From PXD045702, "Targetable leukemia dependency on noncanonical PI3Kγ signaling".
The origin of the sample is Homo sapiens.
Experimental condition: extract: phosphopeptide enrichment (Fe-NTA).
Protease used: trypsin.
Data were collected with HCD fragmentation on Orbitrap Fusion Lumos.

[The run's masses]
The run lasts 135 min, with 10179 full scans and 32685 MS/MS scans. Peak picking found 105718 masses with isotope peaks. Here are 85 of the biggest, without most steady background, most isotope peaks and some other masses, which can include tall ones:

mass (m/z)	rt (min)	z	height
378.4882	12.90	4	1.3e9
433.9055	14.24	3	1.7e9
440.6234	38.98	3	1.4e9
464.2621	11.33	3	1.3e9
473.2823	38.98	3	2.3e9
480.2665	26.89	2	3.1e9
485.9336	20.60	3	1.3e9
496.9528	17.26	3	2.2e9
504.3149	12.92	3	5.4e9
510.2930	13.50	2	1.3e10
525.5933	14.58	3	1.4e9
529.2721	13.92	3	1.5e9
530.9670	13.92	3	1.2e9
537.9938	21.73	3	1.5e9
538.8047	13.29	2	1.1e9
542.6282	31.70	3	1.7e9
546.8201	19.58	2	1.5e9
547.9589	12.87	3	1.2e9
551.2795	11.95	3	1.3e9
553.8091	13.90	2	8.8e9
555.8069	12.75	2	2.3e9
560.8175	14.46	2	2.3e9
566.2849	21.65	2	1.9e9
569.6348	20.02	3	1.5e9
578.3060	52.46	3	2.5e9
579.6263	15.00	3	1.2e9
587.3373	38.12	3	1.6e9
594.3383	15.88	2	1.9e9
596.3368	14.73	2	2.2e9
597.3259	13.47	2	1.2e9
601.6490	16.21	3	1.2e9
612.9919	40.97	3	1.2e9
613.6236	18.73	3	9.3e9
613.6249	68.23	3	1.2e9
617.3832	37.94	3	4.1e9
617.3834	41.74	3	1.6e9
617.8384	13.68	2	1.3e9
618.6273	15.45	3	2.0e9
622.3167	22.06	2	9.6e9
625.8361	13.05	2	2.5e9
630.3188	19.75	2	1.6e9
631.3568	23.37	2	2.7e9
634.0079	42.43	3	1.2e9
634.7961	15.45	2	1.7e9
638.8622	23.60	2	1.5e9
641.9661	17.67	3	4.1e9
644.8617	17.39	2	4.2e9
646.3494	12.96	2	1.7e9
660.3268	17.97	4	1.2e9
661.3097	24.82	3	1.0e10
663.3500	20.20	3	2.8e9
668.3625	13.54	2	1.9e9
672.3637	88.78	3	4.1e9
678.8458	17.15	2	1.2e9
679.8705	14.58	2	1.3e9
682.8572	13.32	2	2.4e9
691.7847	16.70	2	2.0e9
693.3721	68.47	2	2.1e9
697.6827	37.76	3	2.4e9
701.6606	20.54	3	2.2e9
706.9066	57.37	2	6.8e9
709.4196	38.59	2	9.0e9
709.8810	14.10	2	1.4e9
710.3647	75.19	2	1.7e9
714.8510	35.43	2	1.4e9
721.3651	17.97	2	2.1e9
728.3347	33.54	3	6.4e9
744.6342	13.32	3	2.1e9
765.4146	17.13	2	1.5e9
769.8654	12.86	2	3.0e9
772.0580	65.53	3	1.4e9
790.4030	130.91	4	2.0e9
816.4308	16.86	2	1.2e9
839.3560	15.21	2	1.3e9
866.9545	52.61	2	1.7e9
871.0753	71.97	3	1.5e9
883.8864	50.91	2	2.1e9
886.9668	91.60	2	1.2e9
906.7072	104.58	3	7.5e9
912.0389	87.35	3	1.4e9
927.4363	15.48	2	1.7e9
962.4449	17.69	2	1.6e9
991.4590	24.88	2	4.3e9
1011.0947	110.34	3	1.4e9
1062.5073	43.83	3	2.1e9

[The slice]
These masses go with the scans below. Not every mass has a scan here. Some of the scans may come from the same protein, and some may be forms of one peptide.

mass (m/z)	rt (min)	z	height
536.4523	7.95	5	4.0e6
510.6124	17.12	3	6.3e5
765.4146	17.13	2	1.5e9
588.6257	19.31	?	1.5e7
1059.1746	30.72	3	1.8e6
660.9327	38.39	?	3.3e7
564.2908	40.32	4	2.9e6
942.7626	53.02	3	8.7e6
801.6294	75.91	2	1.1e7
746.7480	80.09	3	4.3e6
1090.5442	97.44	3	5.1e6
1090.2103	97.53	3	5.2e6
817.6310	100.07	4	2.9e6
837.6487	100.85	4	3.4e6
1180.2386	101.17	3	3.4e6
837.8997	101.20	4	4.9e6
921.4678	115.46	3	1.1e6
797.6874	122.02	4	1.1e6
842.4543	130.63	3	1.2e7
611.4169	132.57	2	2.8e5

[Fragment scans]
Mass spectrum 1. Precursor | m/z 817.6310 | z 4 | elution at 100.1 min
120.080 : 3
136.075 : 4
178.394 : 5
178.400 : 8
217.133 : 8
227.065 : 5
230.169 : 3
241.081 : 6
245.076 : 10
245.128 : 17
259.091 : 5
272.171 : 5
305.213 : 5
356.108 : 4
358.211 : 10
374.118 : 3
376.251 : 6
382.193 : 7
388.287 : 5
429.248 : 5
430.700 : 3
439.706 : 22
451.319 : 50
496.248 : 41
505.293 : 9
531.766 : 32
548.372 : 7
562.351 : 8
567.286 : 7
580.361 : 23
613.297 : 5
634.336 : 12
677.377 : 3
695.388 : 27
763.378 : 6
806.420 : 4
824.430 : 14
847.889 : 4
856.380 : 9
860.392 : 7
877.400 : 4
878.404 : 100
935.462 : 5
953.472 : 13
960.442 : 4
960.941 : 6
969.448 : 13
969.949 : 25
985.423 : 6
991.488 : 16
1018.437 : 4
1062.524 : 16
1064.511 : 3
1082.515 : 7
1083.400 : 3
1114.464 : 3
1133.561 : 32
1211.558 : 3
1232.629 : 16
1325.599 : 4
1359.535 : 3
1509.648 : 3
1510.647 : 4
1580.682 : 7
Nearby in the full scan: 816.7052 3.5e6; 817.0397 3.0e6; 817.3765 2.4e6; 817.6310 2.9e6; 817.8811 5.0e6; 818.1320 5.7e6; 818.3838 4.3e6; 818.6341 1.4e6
Marked peaks:
* 120.08 = Imm-F
* 217.13 = int. PF-CO
* 227.07 = int. ED-H2O
* 241.08 = int. EE-H2O
* 245.08 = int. ED
* 245.13 = int. PF
* 259.09 = int. EE
* 305.21 = tag ion
* 356.11 = int. EED-H2O
* 358.21 = int. PFL
* 374.12 = int. EED
* 376.25 = b1
* 429.25 = int. PFLA
* 451.32 = y1
* 505.29 = b2
* 562.35 = y2-H2O
* 580.36 = y2
* 634.34 = b3
* 677.38 = y3-H2O
* 695.39 = y3
* 763.38 = b4
* 806.42 = y4-H2O
* 824.43 = y4
* 860.39 = b5-H2O
* 878.40 = b5
* 935.46 = y5-H2O
* 953.47 = y5
* 969.45 = y14-H3PO4^2+
* 969.95 = y14-H3PO4^2+ isotope
* 991.49 = b6
* 1018.44 = y14^2+
* 1062.52 = b7
* 1064.51 = y6-H2O
* 1082.52 = y6
* 1133.56 = b8
* 1211.56 = y7
* 1232.63 = b9
* 1325.60 = y8
* 1509.65 = y10-H3PO4
* 1510.65 = y10-H3PO4 isotope
* 1580.68 = y11-H3PO4
Assignment: [TMTpro]-AEEEDLAAVPFLAS[Phospho]DNEEEEDEK[TMTpro], probability 99%

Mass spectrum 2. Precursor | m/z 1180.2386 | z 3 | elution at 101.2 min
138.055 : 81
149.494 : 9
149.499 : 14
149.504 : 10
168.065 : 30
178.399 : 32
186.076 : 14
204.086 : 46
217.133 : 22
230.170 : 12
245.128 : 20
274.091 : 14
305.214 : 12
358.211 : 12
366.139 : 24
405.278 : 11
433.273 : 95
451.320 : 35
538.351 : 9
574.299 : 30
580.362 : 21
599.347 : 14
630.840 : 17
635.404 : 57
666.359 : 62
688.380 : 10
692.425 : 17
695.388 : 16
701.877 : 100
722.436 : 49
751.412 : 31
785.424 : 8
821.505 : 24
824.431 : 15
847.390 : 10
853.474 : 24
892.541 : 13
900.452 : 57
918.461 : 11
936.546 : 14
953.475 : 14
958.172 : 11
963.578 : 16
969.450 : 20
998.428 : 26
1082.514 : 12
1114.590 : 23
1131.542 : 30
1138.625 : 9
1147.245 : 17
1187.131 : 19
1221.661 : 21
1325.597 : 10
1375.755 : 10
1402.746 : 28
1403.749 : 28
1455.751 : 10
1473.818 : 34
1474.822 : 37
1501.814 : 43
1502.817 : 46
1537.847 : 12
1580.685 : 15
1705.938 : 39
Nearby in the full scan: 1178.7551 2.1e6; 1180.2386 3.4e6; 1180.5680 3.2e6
Marked peaks:
* 305.21 = tag ion
* 358.21 = int. PFL
* 451.32 = y1
* 574.30 = b7^2+
* 580.36 = y2
* 630.84 = b8^2+
* 666.36 = b9^2+
* 695.39 = y3
* 701.88 = b10^2+
* 751.41 = b11^2+
* 824.43 = y4
* 847.39 = y12-H3PO4^2+
* 953.48 = y5
* 969.45 = y14-H3PO4^2+
* 1082.51 = y6
* 1325.60 = y8
* 1402.75 = b10
* 1403.75 = b10 isotope
* 1473.82 = a11
* 1474.82 = a11 isotope
* 1501.81 = b11
* 1502.82 = b11 isotope
* 1580.69 = y11-H3PO4
Assignment: [TMTpro]-IRAEEEDLAAVPFLAS[Phospho]DNEEEEDEK[TMTpro] isolated at M+2, probability 99%

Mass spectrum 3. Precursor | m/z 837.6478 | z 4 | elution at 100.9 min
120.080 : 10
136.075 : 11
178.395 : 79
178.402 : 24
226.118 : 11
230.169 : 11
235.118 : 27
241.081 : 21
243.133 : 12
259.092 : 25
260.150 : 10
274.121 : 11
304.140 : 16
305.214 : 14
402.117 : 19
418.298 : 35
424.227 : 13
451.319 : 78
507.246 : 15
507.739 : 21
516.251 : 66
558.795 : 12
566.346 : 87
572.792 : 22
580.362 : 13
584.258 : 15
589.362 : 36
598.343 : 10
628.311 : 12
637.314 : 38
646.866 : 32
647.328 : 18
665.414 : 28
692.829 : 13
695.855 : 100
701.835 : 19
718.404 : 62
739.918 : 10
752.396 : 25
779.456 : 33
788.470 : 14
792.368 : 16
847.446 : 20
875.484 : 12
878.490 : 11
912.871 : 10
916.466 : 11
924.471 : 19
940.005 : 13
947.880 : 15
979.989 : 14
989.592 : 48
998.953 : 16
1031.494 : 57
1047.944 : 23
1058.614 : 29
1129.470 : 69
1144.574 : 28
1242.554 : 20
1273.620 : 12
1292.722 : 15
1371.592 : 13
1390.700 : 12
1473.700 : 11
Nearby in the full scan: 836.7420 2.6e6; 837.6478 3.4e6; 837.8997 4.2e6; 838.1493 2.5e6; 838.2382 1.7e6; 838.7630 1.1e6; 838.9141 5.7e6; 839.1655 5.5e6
Marked peaks:
* 235.12 = int. PH
* 241.08 = int. EE-H2O
* 243.13 = int. LE
* 259.09 = int. EE
* 274.12 = int. C[Carbamidomethyl]I
* 305.21 = tag ion
* 402.12 = int. PHS[Phospho]
* 418.30 = b1
* 451.32 = y1
* 566.35 = y2
* 589.36 = b3
* 598.34 = y8-H3PO4^2+
* 646.87 = y9-H3PO4^2+
* 647.33 = y8^2+
* 665.41 = y3
* 695.86 = y9^2+
* 718.40 = b4
* 752.40 = y10^2+
* 779.46 = y4
* 847.45 = b5
* 875.48 = y13-H3PO4^2+
* 916.47 = b6-H3PO4
* 924.47 = y13^2+
* 940.01 = y14-H3PO4^2+
* 979.99 = y14-H2O^2+
* 989.59 = y6
* 1031.49 = b7-H3PO4
* 1058.61 = y7-H3PO4
* 1129.47 = b7
* 1144.57 = b8-H3PO4
* 1242.55 = b8
* 1273.62 = b9-H3PO4
* 1292.72 = y9-H3PO4
* 1371.59 = b9
* 1390.70 = y9
* 1473.70 = b11-H3PO4
Assignment: [TMTpro]-IGNEES[Phospho]DLEEAC[Carbamidomethyl]ILPHS[Phospho]PINVDK[TMTpro], probability 99%

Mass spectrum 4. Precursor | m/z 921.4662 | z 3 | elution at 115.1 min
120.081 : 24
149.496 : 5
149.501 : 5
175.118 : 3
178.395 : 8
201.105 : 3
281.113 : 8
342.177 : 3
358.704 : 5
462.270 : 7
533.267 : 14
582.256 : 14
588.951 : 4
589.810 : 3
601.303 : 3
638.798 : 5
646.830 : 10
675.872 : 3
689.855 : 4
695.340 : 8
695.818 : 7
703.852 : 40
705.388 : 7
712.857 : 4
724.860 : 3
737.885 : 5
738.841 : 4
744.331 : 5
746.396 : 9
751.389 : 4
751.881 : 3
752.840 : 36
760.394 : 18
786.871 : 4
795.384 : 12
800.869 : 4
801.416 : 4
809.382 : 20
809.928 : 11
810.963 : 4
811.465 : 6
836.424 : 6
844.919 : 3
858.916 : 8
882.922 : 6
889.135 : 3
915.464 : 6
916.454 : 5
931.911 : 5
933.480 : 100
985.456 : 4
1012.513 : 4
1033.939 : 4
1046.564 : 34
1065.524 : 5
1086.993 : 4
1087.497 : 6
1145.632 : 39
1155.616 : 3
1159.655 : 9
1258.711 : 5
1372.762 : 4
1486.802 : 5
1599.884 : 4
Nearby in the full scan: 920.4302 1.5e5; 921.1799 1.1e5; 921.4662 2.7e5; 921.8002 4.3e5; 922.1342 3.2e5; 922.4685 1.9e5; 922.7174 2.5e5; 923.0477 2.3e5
Marked peaks:
* 120.08 = Imm-F
* 175.12 = y1
* 342.18 = int. INN
* 358.70 = b4-H3PO4^2+
* 533.27 = b7-H3PO4^2+
* 582.26 = b7^2+
* 589.81 = b8-H3PO4^2+
* 638.80 = b8^2+
* 646.83 = b9-H3PO4^2+
* 695.82 = b9^2+
* 703.85 = b10-H3PO4^2+
* 705.39 = y7
* 744.33 = b10-NH3^2+
* 752.84 = b10^2+
* 760.39 = b11-H3PO4^2+
* 800.87 = b11-NH3^2+
* 809.38 = b11^2+
* 809.93 = b12-H3PO4^2+
* 836.42 = y8
* 858.92 = b12^2+
* 915.46 = b13^2+
* 916.45 = y9-NH3
* 933.48 = y9
* 1046.56 = y10
* 1065.52 = b7-H3PO4
* 1145.63 = y11
* 1258.71 = y12
* 1372.76 = y13
* 1486.80 = y14
* 1599.88 = y15
Assignment: [TMTpro]-RGES[Phospho]SFDINNIVIPMSVAATTR, probability 95%; or [TMTpro]-RGESS[Phospho]FDINNIVIPMSVAATTR, probability 5%
The peaks do not settle the modification site.

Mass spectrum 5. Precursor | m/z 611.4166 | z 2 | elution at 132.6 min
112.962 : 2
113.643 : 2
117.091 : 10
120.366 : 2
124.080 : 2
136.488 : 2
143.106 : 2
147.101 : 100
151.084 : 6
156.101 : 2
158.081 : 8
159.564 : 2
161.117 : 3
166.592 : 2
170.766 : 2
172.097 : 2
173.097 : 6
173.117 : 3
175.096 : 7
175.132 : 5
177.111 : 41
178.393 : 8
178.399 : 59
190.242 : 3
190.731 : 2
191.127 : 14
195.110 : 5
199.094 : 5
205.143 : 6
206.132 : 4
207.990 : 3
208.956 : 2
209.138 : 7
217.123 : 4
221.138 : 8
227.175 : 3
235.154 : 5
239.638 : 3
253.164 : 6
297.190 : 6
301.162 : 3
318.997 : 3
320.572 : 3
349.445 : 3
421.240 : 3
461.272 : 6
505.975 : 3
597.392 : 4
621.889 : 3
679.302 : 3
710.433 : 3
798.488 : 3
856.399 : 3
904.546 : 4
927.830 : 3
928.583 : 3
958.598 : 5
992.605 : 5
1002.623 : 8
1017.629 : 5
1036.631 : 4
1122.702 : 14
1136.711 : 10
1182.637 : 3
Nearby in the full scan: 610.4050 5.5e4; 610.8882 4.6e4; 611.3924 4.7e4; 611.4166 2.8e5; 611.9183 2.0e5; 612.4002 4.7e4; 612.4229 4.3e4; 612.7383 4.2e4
Marked peaks: none made
Assignment: no peptide assigned

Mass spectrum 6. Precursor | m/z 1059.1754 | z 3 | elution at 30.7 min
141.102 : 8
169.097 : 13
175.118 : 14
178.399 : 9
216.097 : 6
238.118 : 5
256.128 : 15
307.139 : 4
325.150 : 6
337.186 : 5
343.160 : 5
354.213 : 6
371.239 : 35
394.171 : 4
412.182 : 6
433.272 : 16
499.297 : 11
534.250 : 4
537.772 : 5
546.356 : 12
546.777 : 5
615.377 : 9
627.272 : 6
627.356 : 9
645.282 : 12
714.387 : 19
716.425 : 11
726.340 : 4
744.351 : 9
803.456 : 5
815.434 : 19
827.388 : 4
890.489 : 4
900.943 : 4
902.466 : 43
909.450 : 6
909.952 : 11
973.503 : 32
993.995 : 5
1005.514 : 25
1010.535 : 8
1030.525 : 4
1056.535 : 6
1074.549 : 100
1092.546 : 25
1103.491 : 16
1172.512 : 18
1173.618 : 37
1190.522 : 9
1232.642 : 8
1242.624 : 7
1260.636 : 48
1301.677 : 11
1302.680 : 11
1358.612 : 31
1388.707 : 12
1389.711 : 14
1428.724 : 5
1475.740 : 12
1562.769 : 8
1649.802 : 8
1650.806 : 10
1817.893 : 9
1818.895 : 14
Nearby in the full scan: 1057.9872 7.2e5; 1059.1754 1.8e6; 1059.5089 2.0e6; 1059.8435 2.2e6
Marked peaks:
* 141.10 = int. PA-CO
* 169.10 = int. PA
* 175.12 = y1
* 216.10 = int. SQ
* 238.12 = int. SPA-H2O
* 256.13 = int. SPA
* 337.19 = int. PAPA
* 343.16 = int. PASS
* 354.21 = y3-NH3
* 371.24 = y3
* 433.27 = b1
* 499.30 = y4
* 546.36 = b2
* 615.38 = b3-H3PO4
* 627.36 = y5
* 714.39 = y6
* 716.43 = b4-H3PO4
* 803.46 = b5-H3PO4
* 815.43 = y7
* 890.49 = b6-H3PO4
* 900.94 = y18-NH3^2+
* 902.47 = y8
* 909.45 = y18^2+
* 909.95 = y18^2+ isotope
* 973.50 = y9
* 1005.51 = b7-H3PO4
* 1056.54 = y10-H2O
* 1074.55 = y10
* 1092.55 = b8-H3PO4
* 1103.49 = b7
* 1172.51 = b8-H2O
* 1173.62 = y11
* 1190.52 = b8
* 1260.64 = b10-H3PO4
* 1301.68 = y12
* 1302.68 = y12 isotope
* 1358.61 = b10
* 1388.71 = y13
* 1389.71 = y13 isotope
* 1428.72 = b12-H3PO4
* 1475.74 = y14
* 1562.77 = y15
* 1649.80 = y16
* 1650.81 = y16 isotope
* 1817.89 = y18
* 1818.90 = y18 isotope
Assignment: [TMTpro]-QLS[Phospho]TSSDSPAPASSSSQVTASTSQQPVR, probability 65%; or [TMTpro]-QLSTS[Phospho]SDSPAPASSSSQVTASTSQQPVR, probability 15%; or [TMTpro]-QLST[Phospho]SSDSPAPASSSSQVTASTSQQPVR, probability 10%; or [TMTpro]-QLSTSS[Phospho]DSPAPASSSSQVTASTSQQPVR, probability 5%
The peaks do not settle the modification site.

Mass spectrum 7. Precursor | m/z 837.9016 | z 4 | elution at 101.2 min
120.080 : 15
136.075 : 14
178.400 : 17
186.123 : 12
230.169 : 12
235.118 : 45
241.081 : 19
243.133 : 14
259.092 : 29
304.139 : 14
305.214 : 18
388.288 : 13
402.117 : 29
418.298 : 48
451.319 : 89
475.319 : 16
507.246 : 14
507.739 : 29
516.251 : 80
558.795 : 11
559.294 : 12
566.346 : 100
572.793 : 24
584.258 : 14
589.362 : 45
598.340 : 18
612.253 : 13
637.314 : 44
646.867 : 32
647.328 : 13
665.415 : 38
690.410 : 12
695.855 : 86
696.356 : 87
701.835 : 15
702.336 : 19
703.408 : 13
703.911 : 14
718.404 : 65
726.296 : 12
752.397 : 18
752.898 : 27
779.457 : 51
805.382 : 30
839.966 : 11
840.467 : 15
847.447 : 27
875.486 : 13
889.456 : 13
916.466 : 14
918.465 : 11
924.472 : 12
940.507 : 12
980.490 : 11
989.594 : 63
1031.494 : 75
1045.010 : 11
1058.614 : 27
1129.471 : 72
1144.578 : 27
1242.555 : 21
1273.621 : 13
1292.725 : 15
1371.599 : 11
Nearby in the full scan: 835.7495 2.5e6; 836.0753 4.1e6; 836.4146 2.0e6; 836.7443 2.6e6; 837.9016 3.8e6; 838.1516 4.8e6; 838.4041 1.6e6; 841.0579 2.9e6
Marked peaks:
* 235.12 = int. PH
* 241.08 = int. EE-H2O
* 243.13 = int. LE
* 259.09 = int. EE
* 305.21 = tag ion
* 402.12 = int. PHS[Phospho]
* 418.30 = b1
* 451.32 = y1
* 475.32 = b2
* 566.35 = y2
* 589.36 = b3
* 598.34 = y8-H3PO4^2+
* 612.25 = int. PHS[Phospho]PI
* 646.87 = y9-H3PO4^2+
* 647.33 = y8^2+
* 665.42 = y3
* 690.41 = a4
* 695.86 = y9^2+
* 696.36 = y9^2+ isotope
* 703.41 = y10-H3PO4^2+
* 703.91 = y10-H3PO4^2+ isotope
* 718.40 = b4
* 726.30 = int. PHS[Phospho]PIN
* 752.40 = y10^2+
* 752.90 = y10^2+ isotope
* 779.46 = y4
* 839.97 = y12-H3PO4^2+
* 840.47 = y12-H3PO4^2+ isotope
* 847.45 = b5
* 875.49 = y13-H3PO4^2+
* 916.47 = b6-H3PO4
* 924.47 = y13^2+
* 989.59 = y6
* 1031.49 = b7-H3PO4
* 1045.01 = y15-NH3^2+
* 1058.61 = y7-H3PO4
* 1129.47 = b7
* 1144.58 = b8-H3PO4
* 1242.56 = b8
* 1273.62 = b9-H3PO4
* 1292.73 = y9-H3PO4
* 1371.60 = b9
Assignment: [TMTpro]-IGNEES[Phospho]DLEEAC[Carbamidomethyl]ILPHS[Phospho]PINVDK[TMTpro] isolated at M+1, probability 99%

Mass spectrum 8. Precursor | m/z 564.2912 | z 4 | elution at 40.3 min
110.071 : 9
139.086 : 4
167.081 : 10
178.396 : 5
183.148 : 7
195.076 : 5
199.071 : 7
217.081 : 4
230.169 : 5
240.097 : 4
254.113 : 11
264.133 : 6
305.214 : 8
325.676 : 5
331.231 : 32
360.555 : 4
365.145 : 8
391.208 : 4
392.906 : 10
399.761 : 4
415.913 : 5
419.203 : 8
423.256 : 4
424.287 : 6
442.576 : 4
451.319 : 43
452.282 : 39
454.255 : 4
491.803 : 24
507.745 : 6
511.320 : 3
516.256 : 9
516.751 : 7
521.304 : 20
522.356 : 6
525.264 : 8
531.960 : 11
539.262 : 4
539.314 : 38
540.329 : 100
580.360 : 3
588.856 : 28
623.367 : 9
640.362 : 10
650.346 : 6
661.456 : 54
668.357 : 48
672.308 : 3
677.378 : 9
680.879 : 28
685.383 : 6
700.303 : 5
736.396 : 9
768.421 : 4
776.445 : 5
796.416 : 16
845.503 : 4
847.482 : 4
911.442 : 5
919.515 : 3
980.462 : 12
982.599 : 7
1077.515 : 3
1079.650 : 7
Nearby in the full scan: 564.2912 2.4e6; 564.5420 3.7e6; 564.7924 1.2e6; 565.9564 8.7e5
Marked peaks:
* 110.07 = Imm-H
* 199.07 = int. SE-H2O
* 217.08 = int. SE
* 305.21 = tag ion
* 331.23 = y3^2+
* 360.56 = y7^3+
* 392.91 = y8^3+
* 399.76 = y4^2+
* 419.20 = int. PPSH
* 424.29 = a1
* 451.32 = y1
* 452.28 = b1
* 491.80 = y6^2+
* 511.32 = a2
* 516.26 = int. PPPSH
* 521.30 = b2-H2O
* 539.31 = b2
* 540.33 = y7^2+
* 588.86 = y8^2+
* 623.37 = y9-H3PO4^2+
* 640.36 = a3
* 650.35 = b3-H2O
* 661.46 = y3
* 668.36 = b3
* 680.88 = y10-H3PO4^2+
* 768.42 = a4
* 796.42 = b4
* 911.44 = b5
* 980.46 = b6-H3PO4
* 982.60 = y6
* 1077.52 = b7-H3PO4
* 1079.65 = y7
Assignment: [TMTpro]-FSEQDS[Phospho]PPPSHPLK[TMTpro], probability 99%

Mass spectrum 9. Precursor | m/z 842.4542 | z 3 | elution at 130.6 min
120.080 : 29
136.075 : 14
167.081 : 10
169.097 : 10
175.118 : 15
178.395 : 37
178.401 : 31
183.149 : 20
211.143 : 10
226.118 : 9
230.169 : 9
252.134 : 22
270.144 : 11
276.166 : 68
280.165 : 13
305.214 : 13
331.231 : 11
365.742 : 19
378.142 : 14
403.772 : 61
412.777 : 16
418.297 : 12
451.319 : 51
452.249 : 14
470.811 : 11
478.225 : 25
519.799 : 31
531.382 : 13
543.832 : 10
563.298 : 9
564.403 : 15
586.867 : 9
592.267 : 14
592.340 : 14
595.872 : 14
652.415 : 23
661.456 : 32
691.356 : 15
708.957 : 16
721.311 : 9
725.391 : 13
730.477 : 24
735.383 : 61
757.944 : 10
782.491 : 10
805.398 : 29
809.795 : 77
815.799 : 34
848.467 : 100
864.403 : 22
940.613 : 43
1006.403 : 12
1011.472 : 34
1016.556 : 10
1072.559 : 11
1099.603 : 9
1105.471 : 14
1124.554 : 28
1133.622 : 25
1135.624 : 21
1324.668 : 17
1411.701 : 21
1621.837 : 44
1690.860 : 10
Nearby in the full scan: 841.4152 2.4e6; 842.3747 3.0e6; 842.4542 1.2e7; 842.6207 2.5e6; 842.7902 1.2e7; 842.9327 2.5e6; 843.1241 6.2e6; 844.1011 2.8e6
Marked peaks:
* 120.08 = Imm-F
* 175.12 = y1
* 276.17 = y2
* 305.21 = tag ion
* 378.14 = int. S[Phospho]PL
* 403.77 = b2-H3PO4^2+
* 478.23 = y4
* 592.34 = b5-H2O^2+
* 595.87 = b6-H3PO4^2+
* 652.42 = b7-H3PO4^2+
* 708.96 = b8-H3PO4^2+
* 757.94 = b8^2+
* 782.49 = b9-H3PO4^2+
* 809.80 = precursor-H3PO4^3+
* 864.40 = y8
* 1011.47 = y9
* 1124.55 = y10
* 1324.67 = y12
* 1411.70 = y13
* 1621.84 = y15
* 1690.86 = y16-H3PO4
Assignment: [TMTpro]-K[TMTpro]S[Phospho]PLSSILFSALDSDTR, probability 99%

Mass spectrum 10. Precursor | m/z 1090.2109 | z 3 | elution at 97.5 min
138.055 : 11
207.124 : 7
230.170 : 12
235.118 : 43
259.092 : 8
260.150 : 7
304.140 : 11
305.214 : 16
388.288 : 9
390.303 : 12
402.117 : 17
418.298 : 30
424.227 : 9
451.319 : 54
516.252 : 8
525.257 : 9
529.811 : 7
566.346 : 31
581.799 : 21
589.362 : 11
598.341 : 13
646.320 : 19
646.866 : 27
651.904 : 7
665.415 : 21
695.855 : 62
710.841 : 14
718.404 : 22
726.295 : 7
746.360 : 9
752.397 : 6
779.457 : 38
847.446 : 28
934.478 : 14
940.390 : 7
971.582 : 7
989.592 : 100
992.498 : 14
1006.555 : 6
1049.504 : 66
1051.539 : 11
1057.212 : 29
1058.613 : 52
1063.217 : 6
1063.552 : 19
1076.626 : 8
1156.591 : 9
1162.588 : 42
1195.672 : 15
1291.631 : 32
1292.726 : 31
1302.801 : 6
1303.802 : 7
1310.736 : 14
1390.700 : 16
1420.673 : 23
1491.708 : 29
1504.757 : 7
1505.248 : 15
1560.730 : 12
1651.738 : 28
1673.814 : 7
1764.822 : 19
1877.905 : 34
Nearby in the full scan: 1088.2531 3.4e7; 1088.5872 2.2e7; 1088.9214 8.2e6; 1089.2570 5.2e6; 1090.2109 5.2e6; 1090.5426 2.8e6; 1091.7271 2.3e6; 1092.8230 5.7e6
Marked peaks:
* 207.12 = int. PH-CO
* 235.12 = int. PH
* 259.09 = int. EE
* 305.21 = tag ion
* 390.30 = a1
* 402.12 = int. PHS[Phospho]
* 418.30 = b1
* 451.32 = y1
* 529.81 = y7-H3PO4^2+
* 566.35 = y2
* 589.36 = b3
* 598.34 = y8-H3PO4^2+
* 646.87 = y9-H3PO4^2+
* 665.42 = y3
* 695.86 = y9^2+
* 718.40 = b4
* 726.30 = int. PHS[Phospho]PIN
* 752.40 = y10^2+
* 779.46 = y4
* 847.45 = b5
* 934.48 = b6
* 971.58 = y6-H2O
* 989.59 = y6
* 1049.50 = b7
* 1057.21 = precursor-H3PO4^3+
* 1058.61 = y7-H3PO4
* 1156.59 = y7
* 1162.59 = b8
* 1195.67 = y8-H3PO4
* 1291.63 = b9
* 1292.73 = y9-H3PO4
* 1390.70 = y9
* 1420.67 = b10
* 1491.71 = b11
* 1651.74 = b12
* 1764.82 = b13
* 1877.91 = b14
Assignment: [TMTpro]-IGNEESDLEEAC[Carbamidomethyl]ILPHS[Phospho]PINVDK[TMTpro] isolated at M+1, probability 99%

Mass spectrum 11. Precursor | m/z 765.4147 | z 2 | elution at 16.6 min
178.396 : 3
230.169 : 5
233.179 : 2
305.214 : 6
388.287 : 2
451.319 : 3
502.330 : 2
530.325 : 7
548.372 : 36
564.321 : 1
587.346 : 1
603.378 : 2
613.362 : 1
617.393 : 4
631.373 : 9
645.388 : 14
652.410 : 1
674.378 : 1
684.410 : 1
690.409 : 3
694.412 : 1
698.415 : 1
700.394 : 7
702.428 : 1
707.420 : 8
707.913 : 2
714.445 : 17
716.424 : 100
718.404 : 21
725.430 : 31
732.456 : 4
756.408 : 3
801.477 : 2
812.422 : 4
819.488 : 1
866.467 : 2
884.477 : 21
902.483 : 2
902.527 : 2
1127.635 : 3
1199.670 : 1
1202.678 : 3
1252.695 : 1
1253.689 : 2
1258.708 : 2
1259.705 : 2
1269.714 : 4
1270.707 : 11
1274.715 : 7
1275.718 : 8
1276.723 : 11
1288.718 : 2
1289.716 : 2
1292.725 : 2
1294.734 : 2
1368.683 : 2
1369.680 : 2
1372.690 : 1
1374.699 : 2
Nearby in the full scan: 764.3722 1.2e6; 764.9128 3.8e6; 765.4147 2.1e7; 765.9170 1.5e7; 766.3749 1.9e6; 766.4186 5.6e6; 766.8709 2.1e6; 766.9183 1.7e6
Marked peaks:
* 305.21 = tag ion
* 451.32 = y1
* 502.33 = a2
* 530.33 = b2
* 548.37 = y2
* 603.38 = a3
* 613.36 = b3-H2O
* 617.39 = y3-H3PO4
* 631.37 = b3
* 690.41 = a4
* 700.39 = b4-H2O
* 714.45 = y4-H3PO4
* 716.42 = precursor-H3PO4^2+
* 718.40 = b4
* 756.41 = precursor-H2O^2+
* 801.48 = y5-H3PO4
* 812.42 = y4
* 884.48 = b6-H3PO4
* 902.53 = y6-H3PO4
Assignment: [TMTpro]-PQTSPS[Phospho]PK[TMTpro], probability 99%

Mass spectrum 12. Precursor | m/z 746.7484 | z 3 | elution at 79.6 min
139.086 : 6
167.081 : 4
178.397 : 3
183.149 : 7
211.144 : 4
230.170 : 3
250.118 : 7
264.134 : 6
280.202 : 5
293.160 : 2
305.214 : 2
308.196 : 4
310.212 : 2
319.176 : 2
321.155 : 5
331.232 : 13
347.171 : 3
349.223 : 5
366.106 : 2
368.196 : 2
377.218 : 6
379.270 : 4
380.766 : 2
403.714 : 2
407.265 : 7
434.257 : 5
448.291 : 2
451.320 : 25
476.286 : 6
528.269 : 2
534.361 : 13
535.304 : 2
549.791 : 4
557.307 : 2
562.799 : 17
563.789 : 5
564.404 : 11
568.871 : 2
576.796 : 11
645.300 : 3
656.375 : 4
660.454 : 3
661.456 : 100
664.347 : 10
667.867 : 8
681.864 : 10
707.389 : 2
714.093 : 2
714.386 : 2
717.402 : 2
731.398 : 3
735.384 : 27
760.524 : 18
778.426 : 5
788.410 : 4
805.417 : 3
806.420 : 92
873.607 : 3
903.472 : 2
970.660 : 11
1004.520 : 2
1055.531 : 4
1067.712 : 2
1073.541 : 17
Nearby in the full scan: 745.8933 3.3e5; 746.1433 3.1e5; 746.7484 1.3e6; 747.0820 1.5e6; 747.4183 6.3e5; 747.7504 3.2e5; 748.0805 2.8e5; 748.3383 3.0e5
Marked peaks:
* 183.15 = int. PI-CO
* 211.14 = int. PI
* 305.21 = tag ion
* 308.20 = int. PPI
* 310.21 = int. PIV
* 331.23 = y3^2+
* 366.11 = int. PTS[Phospho]
* 380.77 = y4^2+
* 407.27 = int. PPIV
* 434.26 = b1
* 451.32 = y1
* 534.36 = y7^2+
* 535.30 = b2
* 564.40 = y2
* 568.87 = y8-H3PO4^2+
* 661.46 = y3
* 664.35 = b3
* 707.39 = a4
* 714.09 = precursor-H3PO4^3+
* 735.38 = b4
* 760.52 = y4
* 778.43 = a5
* 788.41 = b5-H2O
* 806.42 = b5
* 873.61 = y5
* 903.47 = b6
* 970.66 = y6
* 1004.52 = b7
* 1067.71 = y7
* 1073.54 = b8-H3PO4
Assignment: [TMTpro]-ETEAAPTS[Phospho]PPIVPLK[TMTpro], probability 99%

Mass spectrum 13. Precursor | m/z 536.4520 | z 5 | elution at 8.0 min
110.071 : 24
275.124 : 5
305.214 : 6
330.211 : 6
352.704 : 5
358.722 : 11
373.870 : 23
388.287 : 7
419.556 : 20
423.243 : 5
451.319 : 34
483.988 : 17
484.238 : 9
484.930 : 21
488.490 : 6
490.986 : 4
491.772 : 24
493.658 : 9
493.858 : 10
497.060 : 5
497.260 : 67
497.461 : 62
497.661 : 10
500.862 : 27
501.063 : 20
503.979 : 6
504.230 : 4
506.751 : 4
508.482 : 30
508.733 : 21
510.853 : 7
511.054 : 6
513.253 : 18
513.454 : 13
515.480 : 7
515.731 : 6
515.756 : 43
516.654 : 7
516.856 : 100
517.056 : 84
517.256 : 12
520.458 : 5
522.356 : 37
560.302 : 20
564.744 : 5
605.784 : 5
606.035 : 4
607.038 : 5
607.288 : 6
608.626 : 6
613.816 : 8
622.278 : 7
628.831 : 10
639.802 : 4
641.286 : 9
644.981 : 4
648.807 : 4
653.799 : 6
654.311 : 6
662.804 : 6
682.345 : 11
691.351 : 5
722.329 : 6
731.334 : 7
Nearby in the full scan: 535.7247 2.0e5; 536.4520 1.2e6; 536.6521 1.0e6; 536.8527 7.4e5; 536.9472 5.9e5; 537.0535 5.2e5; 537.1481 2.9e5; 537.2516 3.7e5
Marked peaks:
* 110.07 = Imm-H
* 305.21 = tag ion
* 330.21 = y3^2+
* 352.70 = b4-H3PO4^2+
* 358.72 = y4^2+
* 373.87 = y7^3+
* 419.56 = y8^3+
* 423.24 = y5^2+
* 451.32 = y1
* 484.93 = y10^3+
* 491.77 = y6^2+
* 516.86 = precursor-H3PO4^5+
* 517.06 = precursor-H3PO4^5+ isotope
* 517.26 = precursor-H3PO4^5+ 2nd isotope
* 522.36 = y2
* 560.30 = y7^2+
* 564.74 = b7-H3PO4^2+
* 628.83 = y8^2+
* 662.80 = b9-H3PO4^2+
* 731.33 = b10-H3PO4^2+
Assignment: [TMTpro]-SS[Phospho]SRPC[Carbamidomethyl]S[Phospho]PVHHHEGHAK[TMTpro], probability 35%; or [TMTpro]-SSS[Phospho]RPC[Carbamidomethyl]S[Phospho]PVHHHEGHAK[TMTpro], probability 35%; or [TMTpro]-S[Phospho]SSRPC[Carbamidomethyl]S[Phospho]PVHHHEGHAK[TMTpro], probability 25%
The peaks do not settle the modification site.

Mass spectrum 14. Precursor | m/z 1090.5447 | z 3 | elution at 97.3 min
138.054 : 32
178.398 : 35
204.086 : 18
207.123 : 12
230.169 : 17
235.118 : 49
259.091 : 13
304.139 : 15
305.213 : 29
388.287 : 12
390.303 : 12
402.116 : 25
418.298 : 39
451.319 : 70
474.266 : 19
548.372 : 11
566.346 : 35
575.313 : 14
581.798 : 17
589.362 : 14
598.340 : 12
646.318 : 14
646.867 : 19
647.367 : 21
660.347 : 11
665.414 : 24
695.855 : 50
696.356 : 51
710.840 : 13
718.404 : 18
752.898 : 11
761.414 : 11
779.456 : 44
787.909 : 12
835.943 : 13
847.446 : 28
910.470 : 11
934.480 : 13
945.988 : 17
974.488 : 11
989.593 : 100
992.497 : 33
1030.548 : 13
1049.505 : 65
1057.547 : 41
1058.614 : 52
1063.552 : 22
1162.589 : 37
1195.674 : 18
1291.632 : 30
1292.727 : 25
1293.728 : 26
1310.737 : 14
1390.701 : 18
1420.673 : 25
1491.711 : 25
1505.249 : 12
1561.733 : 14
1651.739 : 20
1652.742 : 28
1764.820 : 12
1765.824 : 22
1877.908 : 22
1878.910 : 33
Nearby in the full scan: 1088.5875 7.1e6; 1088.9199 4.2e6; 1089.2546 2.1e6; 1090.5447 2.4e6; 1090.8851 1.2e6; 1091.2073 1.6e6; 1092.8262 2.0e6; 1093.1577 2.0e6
Marked peaks:
* 207.12 = int. PH-CO
* 235.12 = int. PH
* 259.09 = int. EE
* 305.21 = tag ion
* 390.30 = a1
* 402.12 = int. PHS[Phospho]
* 418.30 = b1
* 451.32 = y1
* 566.35 = y2
* 589.36 = b3
* 598.34 = y8-H3PO4^2+
* 646.87 = y9-H3PO4^2+
* 647.37 = y9-H3PO4^2+ isotope
* 665.41 = y3
* 695.86 = y9^2+
* 696.36 = y9^2+ isotope
* 718.40 = b4
* 779.46 = y4
* 847.45 = b5
* 934.48 = b6
* 989.59 = y6
* 1049.51 = b7
* 1058.61 = y7-H3PO4
* 1162.59 = b8
* 1195.67 = y8-H3PO4
* 1291.63 = b9
* 1292.73 = y9-H3PO4
* 1293.73 = y9-H3PO4 isotope
* 1390.70 = y9
* 1420.67 = b10
* 1491.71 = b11
* 1651.74 = b12
* 1652.74 = b12 isotope
* 1764.82 = b13
* 1765.82 = b13 isotope
* 1877.91 = b14
* 1878.91 = b14 isotope
Assignment: [TMTpro]-IGNEESDLEEAC[Carbamidomethyl]ILPHS[Phospho]PINVDK[TMTpro] isolated at M+2, probability 99%

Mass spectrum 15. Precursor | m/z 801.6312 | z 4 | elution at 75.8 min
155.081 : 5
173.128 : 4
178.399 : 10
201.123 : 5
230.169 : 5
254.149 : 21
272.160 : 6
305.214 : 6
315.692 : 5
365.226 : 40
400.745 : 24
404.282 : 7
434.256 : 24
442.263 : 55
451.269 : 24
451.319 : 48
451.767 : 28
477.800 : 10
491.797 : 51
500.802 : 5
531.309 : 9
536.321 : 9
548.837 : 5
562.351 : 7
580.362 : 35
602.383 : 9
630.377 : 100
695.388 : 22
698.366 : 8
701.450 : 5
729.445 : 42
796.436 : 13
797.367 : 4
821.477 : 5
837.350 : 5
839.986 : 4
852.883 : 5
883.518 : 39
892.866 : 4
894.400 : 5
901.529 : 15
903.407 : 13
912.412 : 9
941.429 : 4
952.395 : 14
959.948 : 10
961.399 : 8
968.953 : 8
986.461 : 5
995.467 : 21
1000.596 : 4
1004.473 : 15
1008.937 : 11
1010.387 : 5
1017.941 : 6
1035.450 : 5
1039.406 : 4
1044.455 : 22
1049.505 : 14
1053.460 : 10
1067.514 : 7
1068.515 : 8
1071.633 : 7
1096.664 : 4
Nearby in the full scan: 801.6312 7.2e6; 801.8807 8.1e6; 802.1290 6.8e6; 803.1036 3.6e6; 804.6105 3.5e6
Marked peaks:
* 173.13 = int. TV-CO
* 201.12 = int. TV
* 254.15 = int. VAT-H2O
* 272.16 = int. VAT
* 305.21 = tag ion
* 434.26 = b1
* 451.32 = y1
* 531.31 = b2
* 562.35 = y2-H2O
* 580.36 = y2
* 602.38 = a3
* 630.38 = b3
* 695.39 = y3
* 701.45 = a4
* 729.45 = b4
* 796.44 = y4
* 797.37 = precursor-NH3^4+
* 821.48 = b13^2+
* 883.52 = b6-H2O
* 901.53 = b6
* 961.40 = y14-H3PO4^2+
* 1000.60 = b7
* 1010.39 = y14^2+
* 1017.94 = y15-H3PO4^2+
* 1053.46 = y16-H3PO4^2+
* 1067.51 = y7-H3PO4
* 1068.52 = y7-H3PO4 isotope
* 1071.63 = b8
Assignment: [TMTpro]-EPVVATVALTEARDS[Phospho]DS[Phospho]SDTDEK[TMTpro], probability 40%; or [TMTpro]-EPVVATVALTEARDS[Phospho]DSS[Phospho]DTDEK[TMTpro], probability 40%; or [TMTpro]-EPVVATVALTEARDSDS[Phospho]S[Phospho]DTDEK[TMTpro], probability 5%
The peaks do not settle the modification site.

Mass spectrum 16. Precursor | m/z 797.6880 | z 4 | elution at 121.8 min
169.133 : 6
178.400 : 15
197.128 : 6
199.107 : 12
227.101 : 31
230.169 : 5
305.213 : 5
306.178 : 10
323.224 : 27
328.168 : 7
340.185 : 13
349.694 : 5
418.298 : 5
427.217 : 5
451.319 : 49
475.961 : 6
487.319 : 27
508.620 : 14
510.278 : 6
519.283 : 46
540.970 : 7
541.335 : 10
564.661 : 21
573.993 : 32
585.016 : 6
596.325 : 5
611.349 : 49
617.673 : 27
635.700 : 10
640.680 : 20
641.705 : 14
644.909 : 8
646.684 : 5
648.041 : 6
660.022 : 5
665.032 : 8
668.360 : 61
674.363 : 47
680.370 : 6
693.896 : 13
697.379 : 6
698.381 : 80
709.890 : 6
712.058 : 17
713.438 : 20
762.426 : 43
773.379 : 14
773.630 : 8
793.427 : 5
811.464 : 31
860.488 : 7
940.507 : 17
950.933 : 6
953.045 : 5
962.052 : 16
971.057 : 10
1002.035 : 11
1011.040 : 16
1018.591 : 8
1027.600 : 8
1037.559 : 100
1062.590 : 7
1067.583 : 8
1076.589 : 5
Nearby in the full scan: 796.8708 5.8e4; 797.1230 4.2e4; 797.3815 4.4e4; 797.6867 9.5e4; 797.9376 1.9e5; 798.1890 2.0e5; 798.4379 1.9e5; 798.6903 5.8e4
Marked peaks:
* 305.21 = tag ion
* 306.18 = y2^2+
* 349.69 = y3^2+
* 418.30 = b1
* 451.32 = y1
* 611.35 = y2
* 680.37 = y3-H2O
* 698.38 = y3
* 811.46 = y4
Assignment: [TMTpro]-LNLVSSSSDGTC[Carbamidomethyl]VAARTRPVLSC[Carbamidomethyl]K[TMTpro] isolated at M+1, probability 90%

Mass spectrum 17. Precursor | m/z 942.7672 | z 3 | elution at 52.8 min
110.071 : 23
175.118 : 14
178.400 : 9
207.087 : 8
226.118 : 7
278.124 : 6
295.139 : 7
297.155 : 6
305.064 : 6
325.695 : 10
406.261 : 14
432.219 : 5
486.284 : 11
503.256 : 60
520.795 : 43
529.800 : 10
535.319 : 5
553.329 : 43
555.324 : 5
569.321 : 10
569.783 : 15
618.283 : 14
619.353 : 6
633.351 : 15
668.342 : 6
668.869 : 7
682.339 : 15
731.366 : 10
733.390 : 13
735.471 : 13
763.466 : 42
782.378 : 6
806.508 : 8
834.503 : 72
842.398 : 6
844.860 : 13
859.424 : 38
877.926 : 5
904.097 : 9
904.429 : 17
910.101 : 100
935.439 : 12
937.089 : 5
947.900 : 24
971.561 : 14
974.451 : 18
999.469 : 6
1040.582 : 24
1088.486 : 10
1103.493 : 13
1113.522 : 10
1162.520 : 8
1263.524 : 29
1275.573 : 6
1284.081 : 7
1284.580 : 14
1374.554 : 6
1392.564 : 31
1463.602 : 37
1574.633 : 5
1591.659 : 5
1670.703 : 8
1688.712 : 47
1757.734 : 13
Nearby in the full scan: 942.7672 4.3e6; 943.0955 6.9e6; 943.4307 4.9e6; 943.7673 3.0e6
Marked peaks:
* 110.07 = Imm-H
* 175.12 = y1
* 226.12 = int. PQ
* 297.16 = int. PQA
* 305.06 = int. HS[Phospho]
* 406.26 = b1
* 432.22 = y3
* 486.28 = b6^2+
* 503.26 = y4
* 520.80 = b7-H3PO4^2+
* 535.32 = b2-H2O
* 553.33 = b2
* 569.32 = b8-H3PO4^2+
* 569.78 = b7^2+
* 618.28 = y5
* 633.35 = b9-H3PO4^2+
* 668.87 = b10-H3PO4^2+
* 682.34 = b9^2+
* 731.37 = y6
* 733.39 = b11-H3PO4^2+
* 735.47 = a4
* 763.47 = b4
* 782.38 = b11^2+
* 806.51 = a5
* 834.50 = b5
* 842.40 = y7-NH3
* 844.86 = y14^2+
* 859.42 = y7
* 877.93 = b13-H3PO4^2+
* 910.10 = precursor-H3PO4^3+
* 935.44 = b14-H3PO4^2+
* 937.09 = precursor-NH3^3+
* 947.90 = y16-H3PO4^2+
* 971.56 = b6
* 974.45 = y8
* 999.47 = b15-H3PO4^2+
* 1040.58 = b7-H3PO4
* 1088.49 = y19-H3PO4^2+
* 1103.49 = y9
* 1113.52 = b17-H3PO4^2+
* 1162.52 = b17^2+
* 1263.52 = y10
* 1374.55 = y11-H2O
* 1392.56 = y11
* 1463.60 = y12
* 1574.63 = y13-NH3
* 1591.66 = y13
* 1670.70 = y14-H2O
* 1688.71 = y14
* 1757.73 = y15-H3PO4
Assignment: [TMTpro]-TFPLAHS[Phospho]PQAEC[Carbamidomethyl]EDQLDAQER, probability 99%

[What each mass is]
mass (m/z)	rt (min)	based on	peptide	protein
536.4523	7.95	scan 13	[TMTpro]-SS[Phospho]SRPC[Carbamidomethyl]S[Phospho]PVHHHEGHAK[TMTpro] (site uncertain)	USP20
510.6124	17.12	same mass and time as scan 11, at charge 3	[TMTpro]-PQTSPS[Phospho]PK[TMTpro]	CAP1
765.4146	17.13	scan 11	[TMTpro]-PQTSPS[Phospho]PK[TMTpro]	CAP1
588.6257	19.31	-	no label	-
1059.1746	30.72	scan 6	[TMTpro]-QLS[Phospho]TSSDSPAPASSSSQVTASTSQQPVR (site uncertain)	KANSL1
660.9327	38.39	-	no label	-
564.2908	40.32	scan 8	[TMTpro]-FSEQDS[Phospho]PPPSHPLK[TMTpro]	USP20
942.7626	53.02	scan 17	[TMTpro]-TFPLAHS[Phospho]PQAEC[Carbamidomethyl]EDQLDAQER	KANSL1
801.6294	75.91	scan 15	[TMTpro]-EPVVATVALTEARDS[Phospho]DS[Phospho]SDTDEK[TMTpro] (site uncertain)	USP20
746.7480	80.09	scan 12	[TMTpro]-ETEAAPTS[Phospho]PPIVPLK[TMTpro]	KANSL1
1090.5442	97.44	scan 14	[TMTpro]-IGNEESDLEEAC[Carbamidomethyl]ILPHS[Phospho]PINVDK[TMTpro] isolated at M+2	HERC2 (or a close relative)
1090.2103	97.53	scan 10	[TMTpro]-IGNEESDLEEAC[Carbamidomethyl]ILPHS[Phospho]PINVDK[TMTpro] isolated at M+1	HERC2 (or a close relative)
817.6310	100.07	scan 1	[TMTpro]-AEEEDLAAVPFLAS[Phospho]DNEEEEDEK[TMTpro]	HERC2
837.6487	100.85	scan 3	[TMTpro]-IGNEES[Phospho]DLEEAC[Carbamidomethyl]ILPHS[Phospho]PINVDK[TMTpro]	HERC2 (or a close relative)
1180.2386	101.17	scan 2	[TMTpro]-IRAEEEDLAAVPFLAS[Phospho]DNEEEEDEK[TMTpro] isolated at M+2	HERC2
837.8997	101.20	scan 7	[TMTpro]-IGNEES[Phospho]DLEEAC[Carbamidomethyl]ILPHS[Phospho]PINVDK[TMTpro] isolated at M+1	HERC2 (or a close relative)
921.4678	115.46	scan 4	[TMTpro]-RGES[Phospho]SFDINNIVIPMSVAATTR (site uncertain)	KANSL1
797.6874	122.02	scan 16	[TMTpro]-LNLVSSSSDGTC[Carbamidomethyl]VAARTRPVLSC[Carbamidomethyl]K[TMTpro] isolated at M+1	KANSL1
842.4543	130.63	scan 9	[TMTpro]-K[TMTpro]S[Phospho]PLSSILFSALDSDTR	KANSL1
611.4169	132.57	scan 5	no label	-

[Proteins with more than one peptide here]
- Scans 1, 2, 3, 7, 10 and 14: 3 peptides of E3 ubiquitin-protein ligase HERC2 (HERC2, O95714). These scans cover residues 1572-1594 and 2913-2937 of its 4834 residues. 1 of the peptides could also come from a close relative.
- Scans 4, 6, 9, 12, 16 and 17: 6 peptides of KAT8 regulatory NSL complex subunit 1 (KANSL1, Q7Z3B3). These scans cover residues 267-283, 577-600, 825-852, 855-876, 1039-1059 and 1075-1089 of its 1105 residues.
- Scans 8, 13 and 15: 3 peptides of Ubiquitin carboxyl-terminal hydrolase 20 (USP20, Q9Y2K6). These scans cover residues 107-120, 249-271 and 388-404 of its 914 residues.